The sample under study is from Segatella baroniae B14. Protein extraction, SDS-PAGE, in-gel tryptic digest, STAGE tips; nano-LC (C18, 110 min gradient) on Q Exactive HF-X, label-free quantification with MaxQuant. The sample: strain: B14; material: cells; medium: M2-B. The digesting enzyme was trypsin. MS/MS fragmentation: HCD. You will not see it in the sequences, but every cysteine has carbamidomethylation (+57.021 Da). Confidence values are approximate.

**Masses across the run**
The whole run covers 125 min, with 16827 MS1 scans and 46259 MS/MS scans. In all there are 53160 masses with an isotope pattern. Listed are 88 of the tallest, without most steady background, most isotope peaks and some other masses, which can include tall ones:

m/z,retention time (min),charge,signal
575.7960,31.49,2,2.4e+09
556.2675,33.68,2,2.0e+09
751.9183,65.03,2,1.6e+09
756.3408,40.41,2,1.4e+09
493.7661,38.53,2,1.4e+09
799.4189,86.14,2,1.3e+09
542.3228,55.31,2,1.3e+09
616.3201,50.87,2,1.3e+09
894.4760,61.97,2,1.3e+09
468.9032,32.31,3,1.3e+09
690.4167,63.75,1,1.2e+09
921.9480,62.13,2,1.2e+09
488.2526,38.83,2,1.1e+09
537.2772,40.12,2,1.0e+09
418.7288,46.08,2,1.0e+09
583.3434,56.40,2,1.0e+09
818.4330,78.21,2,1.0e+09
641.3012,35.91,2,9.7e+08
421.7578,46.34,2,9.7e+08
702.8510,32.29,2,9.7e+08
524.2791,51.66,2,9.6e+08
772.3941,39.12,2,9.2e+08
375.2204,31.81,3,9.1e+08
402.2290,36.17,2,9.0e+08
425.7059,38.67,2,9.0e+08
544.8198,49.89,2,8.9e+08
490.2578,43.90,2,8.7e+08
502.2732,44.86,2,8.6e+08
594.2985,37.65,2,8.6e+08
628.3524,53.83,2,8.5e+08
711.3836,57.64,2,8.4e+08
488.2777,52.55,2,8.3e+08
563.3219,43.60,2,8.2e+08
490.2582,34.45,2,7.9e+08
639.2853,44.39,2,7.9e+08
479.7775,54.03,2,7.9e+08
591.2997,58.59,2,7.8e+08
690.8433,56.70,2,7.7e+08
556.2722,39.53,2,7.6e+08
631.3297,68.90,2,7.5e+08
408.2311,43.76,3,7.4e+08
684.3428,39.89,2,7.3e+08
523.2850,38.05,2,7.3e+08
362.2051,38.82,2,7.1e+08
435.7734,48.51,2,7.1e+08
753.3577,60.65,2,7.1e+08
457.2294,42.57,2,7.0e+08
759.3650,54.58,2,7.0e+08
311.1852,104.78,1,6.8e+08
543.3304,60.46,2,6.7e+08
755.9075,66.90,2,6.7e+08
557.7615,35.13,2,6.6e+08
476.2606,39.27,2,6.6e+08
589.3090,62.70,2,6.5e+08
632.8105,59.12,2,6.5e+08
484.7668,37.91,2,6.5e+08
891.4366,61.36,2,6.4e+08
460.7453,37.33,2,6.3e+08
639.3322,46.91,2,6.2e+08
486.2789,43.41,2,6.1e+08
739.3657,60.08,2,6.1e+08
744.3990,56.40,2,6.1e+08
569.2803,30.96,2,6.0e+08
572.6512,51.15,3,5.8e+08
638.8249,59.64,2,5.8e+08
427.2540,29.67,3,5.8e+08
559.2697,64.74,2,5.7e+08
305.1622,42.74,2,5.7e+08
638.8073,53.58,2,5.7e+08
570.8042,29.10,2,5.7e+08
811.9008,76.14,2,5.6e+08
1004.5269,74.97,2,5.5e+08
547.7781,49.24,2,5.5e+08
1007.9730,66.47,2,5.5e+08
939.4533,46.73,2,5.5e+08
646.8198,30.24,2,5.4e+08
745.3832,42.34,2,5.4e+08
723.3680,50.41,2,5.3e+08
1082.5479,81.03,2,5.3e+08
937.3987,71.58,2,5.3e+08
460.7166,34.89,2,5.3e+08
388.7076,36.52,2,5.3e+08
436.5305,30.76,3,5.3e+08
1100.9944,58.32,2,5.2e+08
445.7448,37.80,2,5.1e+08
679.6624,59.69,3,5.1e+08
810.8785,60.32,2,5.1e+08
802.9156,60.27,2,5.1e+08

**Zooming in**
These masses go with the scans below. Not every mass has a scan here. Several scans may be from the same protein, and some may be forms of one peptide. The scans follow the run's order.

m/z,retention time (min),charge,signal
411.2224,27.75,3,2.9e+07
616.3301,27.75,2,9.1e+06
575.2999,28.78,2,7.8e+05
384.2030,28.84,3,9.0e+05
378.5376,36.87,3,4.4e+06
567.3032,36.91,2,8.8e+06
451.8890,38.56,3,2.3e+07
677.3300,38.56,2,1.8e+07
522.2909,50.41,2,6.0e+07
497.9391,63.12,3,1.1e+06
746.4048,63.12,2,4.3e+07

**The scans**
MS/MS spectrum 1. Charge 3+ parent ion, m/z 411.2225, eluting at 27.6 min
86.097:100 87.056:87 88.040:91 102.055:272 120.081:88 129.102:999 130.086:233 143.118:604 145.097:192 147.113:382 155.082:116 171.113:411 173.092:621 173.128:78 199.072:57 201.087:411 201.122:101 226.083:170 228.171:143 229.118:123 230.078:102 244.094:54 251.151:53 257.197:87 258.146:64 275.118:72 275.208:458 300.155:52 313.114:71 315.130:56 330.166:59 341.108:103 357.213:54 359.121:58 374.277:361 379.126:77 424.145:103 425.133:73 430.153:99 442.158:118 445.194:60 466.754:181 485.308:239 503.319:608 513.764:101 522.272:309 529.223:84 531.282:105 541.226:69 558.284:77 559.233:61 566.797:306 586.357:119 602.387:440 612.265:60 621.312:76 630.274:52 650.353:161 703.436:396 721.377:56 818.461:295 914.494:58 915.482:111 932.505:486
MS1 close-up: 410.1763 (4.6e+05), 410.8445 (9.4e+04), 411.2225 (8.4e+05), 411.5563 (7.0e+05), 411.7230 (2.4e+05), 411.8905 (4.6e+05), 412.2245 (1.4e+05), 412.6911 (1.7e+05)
Likeliest peptide: VAENDTVEVKK
Confidence: very high, 99%
From: Deoxyribose-phosphate aldolase (deoC, D8DXN3, Segatella baroniae)
Peak annotations: Imm-N (87.056), Imm-D (88.040), Imm-E (102.055), y1-18 (129.102), y1-17 (130.086), a2 (143.118), y1 (147.113), b2 (171.113), internal AE-28 (173.092), internal TV-28 (173.128), internal AE (201.087), internal TV (201.122), internal EN-18 (226.083), internal VK (228.171), internal VE (229.118), internal ND (230.078), internal EN (244.094), y2-18 (257.197), y2 (275.208), b3 (300.155), internal AEN (315.130), internal TVE (330.166), internal END-18 (341.108), internal EVK (357.213), internal END (359.121), y3 (374.277), internal DTVE (445.194), y8(2+) (466.754), y4-18 (485.308), y4 (503.319), y9-18(2+) (522.272), b5 (529.223), y9(2+) (531.282), y10-17(2+) (558.284), y10(2+) (566.797), y5 (602.387), b6-18 (612.265), b6 (630.274), y6 (703.436), y7 (818.461), y8-18 (914.494), y8-17 (915.482), y8 (932.505)

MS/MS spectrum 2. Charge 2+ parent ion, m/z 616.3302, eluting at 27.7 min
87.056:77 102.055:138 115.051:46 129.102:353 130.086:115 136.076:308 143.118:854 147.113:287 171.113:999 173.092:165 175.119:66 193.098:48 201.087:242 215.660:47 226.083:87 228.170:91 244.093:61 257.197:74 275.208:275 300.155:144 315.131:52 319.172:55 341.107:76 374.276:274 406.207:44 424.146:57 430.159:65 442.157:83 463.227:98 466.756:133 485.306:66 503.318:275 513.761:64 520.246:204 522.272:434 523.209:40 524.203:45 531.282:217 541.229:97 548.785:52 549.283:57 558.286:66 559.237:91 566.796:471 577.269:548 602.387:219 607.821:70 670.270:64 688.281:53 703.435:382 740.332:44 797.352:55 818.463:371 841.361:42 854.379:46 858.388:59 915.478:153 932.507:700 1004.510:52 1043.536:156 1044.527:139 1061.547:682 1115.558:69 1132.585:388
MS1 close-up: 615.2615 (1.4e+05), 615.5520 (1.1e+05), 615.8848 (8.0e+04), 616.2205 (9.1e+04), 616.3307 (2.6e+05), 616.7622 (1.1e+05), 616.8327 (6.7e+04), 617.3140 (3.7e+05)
The same neutral mass as scan 1, in a different charge state and at about the same time. Recurring here: that scan's y4, y5, y6, y7, y8, y8(2+), y9(2+) and y10(2+).
Likeliest peptide: VAENDTVEVKK
Confidence: very high, 99%
From: Deoxyribose-phosphate aldolase (deoC, D8DXN3, Segatella baroniae)
Peak annotations: Imm-N (87.056), Imm-E (102.055), y1-18 (129.102), y1-17 (130.086), a2 (143.118), y1 (147.113), b2 (171.113), internal AE-28 (173.092), internal AE (201.087), internal EN-18 (226.083), internal VK (228.170), internal EN (244.093), y2-18 (257.197), y2 (275.208), b3 (300.155), internal AEN (315.131), y3 (374.276), internal AEND (430.159), y8(2+) (466.756), y4-18 (485.306), y4 (503.318), y9-18(2+) (522.272), y9(2+) (531.282), y10-17(2+) (558.286), y10(2+) (566.796), y5 (602.387), precursor-17(2+) (607.821), y6 (703.435), y7 (818.463), b8-17 (841.361), b8 (858.388), y8-17 (915.478), y8 (932.507), y9-18 (1043.536), y9-17 (1044.527), y9 (1061.547), y10-17 (1115.558), y10 (1132.585)

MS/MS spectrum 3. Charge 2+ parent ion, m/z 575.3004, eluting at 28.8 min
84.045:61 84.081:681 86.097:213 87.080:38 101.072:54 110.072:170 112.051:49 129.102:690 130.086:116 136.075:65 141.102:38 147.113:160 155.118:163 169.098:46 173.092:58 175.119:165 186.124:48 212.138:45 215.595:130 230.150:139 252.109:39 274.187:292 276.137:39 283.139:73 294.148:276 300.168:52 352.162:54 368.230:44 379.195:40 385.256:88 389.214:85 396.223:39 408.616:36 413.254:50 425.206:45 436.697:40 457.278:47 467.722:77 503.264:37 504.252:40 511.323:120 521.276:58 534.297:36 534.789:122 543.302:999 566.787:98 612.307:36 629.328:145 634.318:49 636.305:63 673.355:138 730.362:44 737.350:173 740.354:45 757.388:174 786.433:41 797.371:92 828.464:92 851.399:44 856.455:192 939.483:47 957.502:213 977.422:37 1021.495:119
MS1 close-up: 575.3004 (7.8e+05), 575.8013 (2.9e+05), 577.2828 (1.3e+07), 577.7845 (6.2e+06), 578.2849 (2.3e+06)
Likeliest peptide: KGNITDQVM[Oxidation]K
Confidence: very high, 99%
From: Deoxyribose-phosphate aldolase (deoC, D8DXN3, Segatella baroniae)
Peak annotations: Imm-Q-17 (84.045), Imm-K-17 (84.081), Imm-L/I (86.097), Imm-Q (101.072), y1-18 (129.102), y1-17 (130.086), y1 (147.113), b2-17 (169.098), b2 (186.124), y2-64 (230.150), y2-18 (276.137), b3-17 (283.139), y2 (294.148), b3 (300.168), b7(2+) (379.195), a4 (385.256), b4-17 (396.223), b4 (413.254), y4-64 (457.278), y4-18 (503.264), y4-17 (504.252), y4 (521.276), precursor-64(2+) (543.302), precursor-17(2+) (566.787), b6-17 (612.307), b6 (629.328), y5 (636.305), y6-64 (673.355), y6 (737.350), b7-17 (740.354), b7 (757.388), y7-64 (786.433), a8 (828.464), b8 (856.455), y9-64 (957.502), y9 (1021.495)

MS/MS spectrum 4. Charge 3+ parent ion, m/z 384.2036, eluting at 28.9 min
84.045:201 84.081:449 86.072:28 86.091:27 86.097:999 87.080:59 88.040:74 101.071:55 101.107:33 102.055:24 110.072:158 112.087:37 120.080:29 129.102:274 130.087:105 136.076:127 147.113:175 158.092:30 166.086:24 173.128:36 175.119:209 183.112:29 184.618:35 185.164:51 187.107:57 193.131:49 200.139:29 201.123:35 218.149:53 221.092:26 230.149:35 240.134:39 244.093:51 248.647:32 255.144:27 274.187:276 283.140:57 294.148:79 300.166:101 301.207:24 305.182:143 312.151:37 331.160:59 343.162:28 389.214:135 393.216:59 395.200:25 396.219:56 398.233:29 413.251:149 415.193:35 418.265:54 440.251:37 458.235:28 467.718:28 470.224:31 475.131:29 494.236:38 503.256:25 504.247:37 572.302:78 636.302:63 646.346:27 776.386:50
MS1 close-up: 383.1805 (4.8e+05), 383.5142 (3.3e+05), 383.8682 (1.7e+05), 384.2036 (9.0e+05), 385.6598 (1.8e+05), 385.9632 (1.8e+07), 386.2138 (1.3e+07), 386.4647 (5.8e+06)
Likeliest peptide: KGNITDQVM[Oxidation]K via the M+1 peak
Confidence: very high, 99%
From: Deoxyribose-phosphate aldolase (deoC, D8DXN3, Segatella baroniae)
Peak annotations: Imm-Q-17 (84.045), Imm-K-17 (84.081), Imm-L/I (86.097), Imm-D (88.040), Imm-Q (101.071), a1 (101.107), y1-18 (129.102), y1-17 (130.087), y1 (147.113), y2-64 (230.149), b5-18(2+) (248.647), b3-17 (283.140), y2 (294.148), b3 (300.166), internal DQV (343.162), y3 (393.216), b4 (413.251), y4-17 (504.247), y5-64 (572.302), y5 (636.302)

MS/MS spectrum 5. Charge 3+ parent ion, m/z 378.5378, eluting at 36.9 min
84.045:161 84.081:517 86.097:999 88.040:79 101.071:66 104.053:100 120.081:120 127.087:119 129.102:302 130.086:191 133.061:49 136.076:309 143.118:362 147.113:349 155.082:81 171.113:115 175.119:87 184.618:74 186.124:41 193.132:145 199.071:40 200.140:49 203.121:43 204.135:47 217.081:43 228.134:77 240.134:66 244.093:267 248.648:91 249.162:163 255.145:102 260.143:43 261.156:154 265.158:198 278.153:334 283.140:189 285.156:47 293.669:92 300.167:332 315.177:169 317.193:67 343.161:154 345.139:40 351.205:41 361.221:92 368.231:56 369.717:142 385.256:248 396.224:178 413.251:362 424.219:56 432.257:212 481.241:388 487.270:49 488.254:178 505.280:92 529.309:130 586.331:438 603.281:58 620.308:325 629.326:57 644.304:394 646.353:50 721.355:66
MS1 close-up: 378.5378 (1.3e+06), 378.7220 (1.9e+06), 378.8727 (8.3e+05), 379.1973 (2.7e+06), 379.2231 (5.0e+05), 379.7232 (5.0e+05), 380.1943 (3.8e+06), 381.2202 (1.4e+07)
Relative to scan 3, the neutral mass is about 15.99 Da lighter. The peaks in common include scan 3's b2, b3, b4, b6 and y1. Shifted by that mass: scan 3's y2 to 278.153, y4 to 505.280, y5 to 620.308, y6 to 721.355.
Likeliest peptide: KGNITDQVMK
Confidence: very high, 99%
From: Deoxyribose-phosphate aldolase (deoC, D8DXN3, Segatella baroniae)
Peak annotations: Imm-Q-17 (84.045), Imm-K-17 (84.081), Imm-L/I (86.097), Imm-D (88.040), Imm-Q (101.071), Imm-M (104.053), y1-18 (129.102), y1-17 (130.086), y1 (147.113), b2 (186.124), b5-18(2+) (248.648), y2-18 (260.143), y2 (278.153), b3-17 (283.140), internal GNI (285.156), b3 (300.167), internal DQV (343.161), internal TDQ (345.139), a4 (385.256), b4-17 (396.224), b4 (413.251), y4-18 (487.270), y4-17 (488.254), y4 (505.280), y5-17 (603.281), y5 (620.308), b6 (629.326), y6 (721.355)
Another precursor seems to contribute: GLGPASVR/2 at m/z 378.72, with b2 (171.113), y1 (175.119), b3 (228.134), y3 (361.221), y4 (432.257), y5 (529.309), y6 (586.331)

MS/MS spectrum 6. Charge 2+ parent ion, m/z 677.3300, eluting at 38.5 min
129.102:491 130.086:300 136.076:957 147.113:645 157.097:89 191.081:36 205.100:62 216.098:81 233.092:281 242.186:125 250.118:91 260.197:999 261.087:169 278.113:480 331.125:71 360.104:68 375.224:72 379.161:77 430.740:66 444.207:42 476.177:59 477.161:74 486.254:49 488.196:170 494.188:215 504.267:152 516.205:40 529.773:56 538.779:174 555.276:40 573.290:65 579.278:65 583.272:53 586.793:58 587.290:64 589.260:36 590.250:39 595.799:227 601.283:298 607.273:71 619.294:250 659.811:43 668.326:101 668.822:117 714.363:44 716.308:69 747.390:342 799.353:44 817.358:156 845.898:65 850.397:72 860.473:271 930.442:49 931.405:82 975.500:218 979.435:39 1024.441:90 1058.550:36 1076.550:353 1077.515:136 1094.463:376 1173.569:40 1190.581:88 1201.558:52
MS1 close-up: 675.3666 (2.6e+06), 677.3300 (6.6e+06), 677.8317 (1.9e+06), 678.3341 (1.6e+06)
Likeliest peptide: YNTDIKDEDIK
Confidence: very high, 99%
From: Deoxyribose-phosphate aldolase (deoC, D8DXN3, Segatella baroniae)
Peak annotations: y1-18 (129.102), y1-17 (130.086), Imm-Y (136.076), y1 (147.113), internal NT (216.098), y2-18 (242.186), a2 (250.118), y2 (260.197), b2-17 (261.087), b2 (278.113), internal NTD (331.125), internal DED (360.104), y3 (375.224), b3 (379.161), y7(2+) (430.740), internal NTDI (444.207), b4-18 (476.177), b4-17 (477.161), y4-18 (486.254), internal KDED (488.196), b4 (494.188), y4 (504.267), y9-18(2+) (529.773), y9(2+) (538.779), a5 (579.278), y10-18(2+) (586.793), y10-17(2+) (587.290), b5-18 (589.260), b5-17 (590.250), y10(2+) (595.799), y5-18 (601.283), b5 (607.273), y5 (619.294), precursor-18(2+) (668.326), precursor-17(2+) (668.822), y6 (747.390), b7 (850.397), y7 (860.473), y8 (975.500), b8 (979.435), y9 (1076.550), b9 (1094.463), y10-17 (1173.569), y10 (1190.581)

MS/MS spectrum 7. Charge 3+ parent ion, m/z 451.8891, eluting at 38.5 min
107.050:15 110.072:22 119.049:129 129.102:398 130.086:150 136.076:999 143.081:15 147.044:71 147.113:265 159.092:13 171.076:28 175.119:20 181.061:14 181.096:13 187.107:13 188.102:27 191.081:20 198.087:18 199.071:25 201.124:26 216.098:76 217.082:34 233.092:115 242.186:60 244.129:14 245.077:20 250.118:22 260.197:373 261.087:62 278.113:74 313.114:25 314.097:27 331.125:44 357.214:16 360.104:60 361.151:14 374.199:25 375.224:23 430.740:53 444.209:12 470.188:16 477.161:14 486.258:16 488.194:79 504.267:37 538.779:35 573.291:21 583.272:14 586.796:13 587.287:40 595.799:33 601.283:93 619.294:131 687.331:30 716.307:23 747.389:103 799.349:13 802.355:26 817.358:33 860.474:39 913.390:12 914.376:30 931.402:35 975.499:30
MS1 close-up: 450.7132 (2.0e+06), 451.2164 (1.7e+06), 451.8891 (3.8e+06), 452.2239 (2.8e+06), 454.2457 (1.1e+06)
The same neutral mass as scan 6, at another charge and at about the same time. Shared peaks include scan 6's y4, y5, y6, y7, y7(2+), y8, y9(2+) and y10(2+).
Likeliest peptide: YNTDIKDEDIK
Confidence: very high, 99%
From: Deoxyribose-phosphate aldolase (deoC, D8DXN3, Segatella baroniae)
Peak annotations: y1-18 (129.102), y1-17 (130.086), Imm-Y (136.076), y1 (147.113), internal NT-28 (188.102), internal NT-18 (198.087), internal TD-18 (199.071), internal NT (216.098), internal TD (217.082), y2-18 (242.186), internal KD (244.129), internal DE (245.077), a2 (250.118), y2 (260.197), b2-17 (261.087), b2 (278.113), internal NTD-18 (313.114), internal NTD (331.125), y3-18 (357.214), internal DED (360.104), b3-18 (361.151), y6(2+) (374.199), y3 (375.224), y7(2+) (430.740), internal NTDI (444.209), b4-17 (477.161), y4-18 (486.258), y4 (504.267), y9(2+) (538.779), y10-18(2+) (586.796), y10-17(2+) (587.287), y10(2+) (595.799), y5-18 (601.283), y5 (619.294), y6 (747.389), y7 (860.474), y8 (975.499)

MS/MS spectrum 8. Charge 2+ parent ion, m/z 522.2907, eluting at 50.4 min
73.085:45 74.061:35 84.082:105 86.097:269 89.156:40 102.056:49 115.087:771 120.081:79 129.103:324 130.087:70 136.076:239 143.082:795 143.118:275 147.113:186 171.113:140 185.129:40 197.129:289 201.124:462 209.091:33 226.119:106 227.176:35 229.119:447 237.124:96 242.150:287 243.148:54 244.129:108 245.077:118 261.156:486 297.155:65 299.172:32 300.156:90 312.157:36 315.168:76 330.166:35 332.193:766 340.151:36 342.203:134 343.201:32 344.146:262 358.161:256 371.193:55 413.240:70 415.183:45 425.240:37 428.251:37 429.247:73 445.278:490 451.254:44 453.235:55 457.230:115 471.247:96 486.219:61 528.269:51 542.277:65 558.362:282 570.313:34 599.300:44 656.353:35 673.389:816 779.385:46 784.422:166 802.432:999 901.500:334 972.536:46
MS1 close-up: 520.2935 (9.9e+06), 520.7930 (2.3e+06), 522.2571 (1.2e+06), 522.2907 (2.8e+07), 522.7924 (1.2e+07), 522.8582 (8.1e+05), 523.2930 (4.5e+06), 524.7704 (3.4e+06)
Likeliest peptide: AAVEDIIANK
Confidence: very high, 99%
From: Deoxyribose-phosphate aldolase (deoC, D8DXN3, Segatella baroniae)
Peak annotations: Imm-K-17 (84.082), Imm-L/I (86.097), Imm-E (102.056), a2 (115.087), y1-18 (129.103), y1-17 (130.087), b2 (143.082), internal AV-28 (143.118), y1 (147.113), internal AV (171.113), internal IA (185.129), internal VE-28 (201.124), internal II (227.176), internal VE (229.119), b3 (242.150), y2-17 (244.129), internal ED (245.077), y2 (261.156), internal IAN (299.172), internal AVE (300.156), y3-17 (315.168), y3 (332.193), internal EDI-18 (340.151), internal DII (342.203), internal VED (344.146), internal EDI (358.161), b4 (371.193), internal DIIA (413.240), internal AVED (415.183), y4-17 (428.251), y4 (445.278), y8(2+) (451.254), internal VEDI (457.230), internal EDII (471.247), b5 (486.219), y5 (558.362), b6 (599.300), y6 (673.389), y7-18 (784.422), y7 (802.432), y8 (901.500), y9 (972.536)

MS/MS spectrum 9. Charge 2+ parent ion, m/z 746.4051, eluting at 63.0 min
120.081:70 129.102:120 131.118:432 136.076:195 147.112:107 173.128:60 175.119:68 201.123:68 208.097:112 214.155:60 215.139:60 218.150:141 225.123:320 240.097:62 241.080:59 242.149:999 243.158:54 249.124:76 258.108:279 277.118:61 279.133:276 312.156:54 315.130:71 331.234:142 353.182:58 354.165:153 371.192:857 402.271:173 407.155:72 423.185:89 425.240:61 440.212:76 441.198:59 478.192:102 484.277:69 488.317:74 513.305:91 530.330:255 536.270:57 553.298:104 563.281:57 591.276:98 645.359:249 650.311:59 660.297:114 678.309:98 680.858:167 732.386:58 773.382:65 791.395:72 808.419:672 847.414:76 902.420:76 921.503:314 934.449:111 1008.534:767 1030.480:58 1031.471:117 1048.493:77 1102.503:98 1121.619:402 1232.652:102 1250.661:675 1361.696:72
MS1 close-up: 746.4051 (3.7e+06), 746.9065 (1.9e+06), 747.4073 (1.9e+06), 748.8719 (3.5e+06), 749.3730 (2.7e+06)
Likeliest peptide: IQELSIYDQALAK
Confidence: very high, 99%
From: Deoxyribose-phosphate aldolase (deoC, D8DXN3, Segatella baroniae)
Peak annotations: y1-18 (129.102), Imm-Y (136.076), y1 (147.112), y2-17 (201.123), a2 (214.155), y2 (218.150), b2-17 (225.123), internal QE-18 (240.097), b2 (242.149), internal QE (258.108), internal DQA (315.130), y3 (331.234), b3-18 (353.182), b3-17 (354.165), b3 (371.192), y4 (402.271), internal YDQ (407.155), internal YDQA (478.192), b4 (484.277), y5-17 (513.305), y5 (530.330), b5-18 (553.298), y6 (645.359), y12-18(2+) (680.858), y7-17 (791.395), y7 (808.419), y8 (921.503), y9 (1008.534), y10 (1121.619), y11-18 (1232.652), y11 (1250.661), y12-17 (1361.696)

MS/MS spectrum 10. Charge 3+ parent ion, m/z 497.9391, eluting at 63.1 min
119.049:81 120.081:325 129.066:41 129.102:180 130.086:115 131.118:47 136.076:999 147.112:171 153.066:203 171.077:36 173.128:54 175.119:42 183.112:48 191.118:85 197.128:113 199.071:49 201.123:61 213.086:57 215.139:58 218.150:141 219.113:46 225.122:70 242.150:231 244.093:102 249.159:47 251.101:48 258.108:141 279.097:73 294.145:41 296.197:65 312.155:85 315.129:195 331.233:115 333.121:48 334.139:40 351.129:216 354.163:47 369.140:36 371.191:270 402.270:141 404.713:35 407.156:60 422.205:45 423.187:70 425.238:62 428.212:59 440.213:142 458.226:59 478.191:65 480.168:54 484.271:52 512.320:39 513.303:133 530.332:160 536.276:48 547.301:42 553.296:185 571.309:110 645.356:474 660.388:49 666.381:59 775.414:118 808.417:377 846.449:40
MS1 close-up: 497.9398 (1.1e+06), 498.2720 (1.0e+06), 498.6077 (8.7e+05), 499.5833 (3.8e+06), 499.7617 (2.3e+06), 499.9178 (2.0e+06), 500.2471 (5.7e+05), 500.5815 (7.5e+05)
The same neutral mass as scan 9, at another charge and at about the same time. Shared peaks include scan 9's b4, y1, y2, y3, y4, y5, y6 and y7.
Likeliest peptide: IQELSIYDQALAK
Confidence: very high, 99%
From: Deoxyribose-phosphate aldolase (deoC, D8DXN3, Segatella baroniae)
Peak annotations: y1-18 (129.102), y1-17 (130.086), Imm-Y (136.076), y1 (147.112), y2-17 (201.123), y2 (218.150), b2-17 (225.122), b2 (242.150), internal DQ (244.093), internal YD-28 (251.101), internal QE (258.108), internal YD (279.097), internal DQA (315.129), y3 (331.233), b3-17 (354.163), b3 (371.191), y4 (402.270), y7(2+) (404.713), internal YDQ (407.156), internal DQAL (428.212), internal QELS (458.226), internal YDQA (478.191), b4 (484.271), y5-17 (513.303), y5 (530.332), b5-18 (553.296), b5 (571.309), y6 (645.356), b6-18 (666.381), y7 (808.417)
Another precursor seems to contribute: FADLQMLR/2 at m/z 497.26, with y1 (175.119), b2 (219.113), b3 (334.139), y4 (547.301), y5 (660.388), y6 (775.414), y7 (846.449)

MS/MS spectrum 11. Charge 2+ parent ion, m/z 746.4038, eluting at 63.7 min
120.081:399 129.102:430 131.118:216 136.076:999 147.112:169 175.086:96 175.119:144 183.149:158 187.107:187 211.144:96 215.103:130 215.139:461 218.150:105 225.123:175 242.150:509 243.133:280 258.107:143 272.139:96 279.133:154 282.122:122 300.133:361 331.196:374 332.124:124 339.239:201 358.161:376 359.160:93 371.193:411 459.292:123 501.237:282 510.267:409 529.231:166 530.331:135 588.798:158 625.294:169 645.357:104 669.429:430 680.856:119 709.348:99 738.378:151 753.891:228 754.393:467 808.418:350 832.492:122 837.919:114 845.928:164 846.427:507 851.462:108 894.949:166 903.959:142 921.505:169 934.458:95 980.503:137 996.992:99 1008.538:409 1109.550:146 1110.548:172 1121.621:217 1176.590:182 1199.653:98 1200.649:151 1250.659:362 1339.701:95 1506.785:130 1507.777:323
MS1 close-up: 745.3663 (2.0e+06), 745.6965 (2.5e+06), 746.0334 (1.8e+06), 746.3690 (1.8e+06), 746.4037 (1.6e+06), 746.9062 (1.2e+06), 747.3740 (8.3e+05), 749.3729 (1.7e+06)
Same neutral mass as scan 10, at another charge. The peaks in common include scan 10's b2, b3, y1, y2, y5, y6 and y7.
Likeliest peptide: IQELSIYDQALAK
Confidence: very high, 99%
From: Deoxyribose-phosphate aldolase (deoC, D8DXN3, Segatella baroniae)
Peak annotations: y1-18 (129.102), Imm-Y (136.076), y1 (147.112), y2 (218.150), b2-17 (225.123), b2 (242.150), b3 (371.193), y5 (530.331), y6 (645.357), y12-18(2+) (680.856), y7 (808.418), y8 (921.505), y9 (1008.538), y10 (1121.621), y11 (1250.659)
Another precursor seems to contribute: IGYDDNGNSVGFYYPIKPSK/3 at m/z 745.36, with y3 (331.196), y4 (459.292), y6 (669.429), y7 (832.492), y10 (1199.653)

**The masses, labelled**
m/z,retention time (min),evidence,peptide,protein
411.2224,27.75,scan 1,VAENDTVEVKK,deoC
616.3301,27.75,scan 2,VAENDTVEVKK,deoC
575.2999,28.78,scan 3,KGNITDQVM[Oxidation]K,deoC
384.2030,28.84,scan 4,KGNITDQVM[Oxidation]K via the M+1 peak,deoC
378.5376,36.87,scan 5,KGNITDQVMK,deoC
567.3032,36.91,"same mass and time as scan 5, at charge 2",KGNITDQVMK,deoC
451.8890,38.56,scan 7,YNTDIKDEDIK,deoC
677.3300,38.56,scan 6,YNTDIKDEDIK,deoC
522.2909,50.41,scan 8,AAVEDIIANK,deoC
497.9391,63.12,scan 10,IQELSIYDQALAK,deoC
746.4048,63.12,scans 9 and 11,IQELSIYDQALAK,deoC

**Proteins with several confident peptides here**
- Scans 1, 2, 3, 4, 5, 6, 7, 8, 9, 10 and 11: 5 peptides of Deoxyribose-phosphate aldolase (deoC, D8DXN3, Segatella baroniae). These scans cover residues 6-15 and 25-69 of its 321 residues.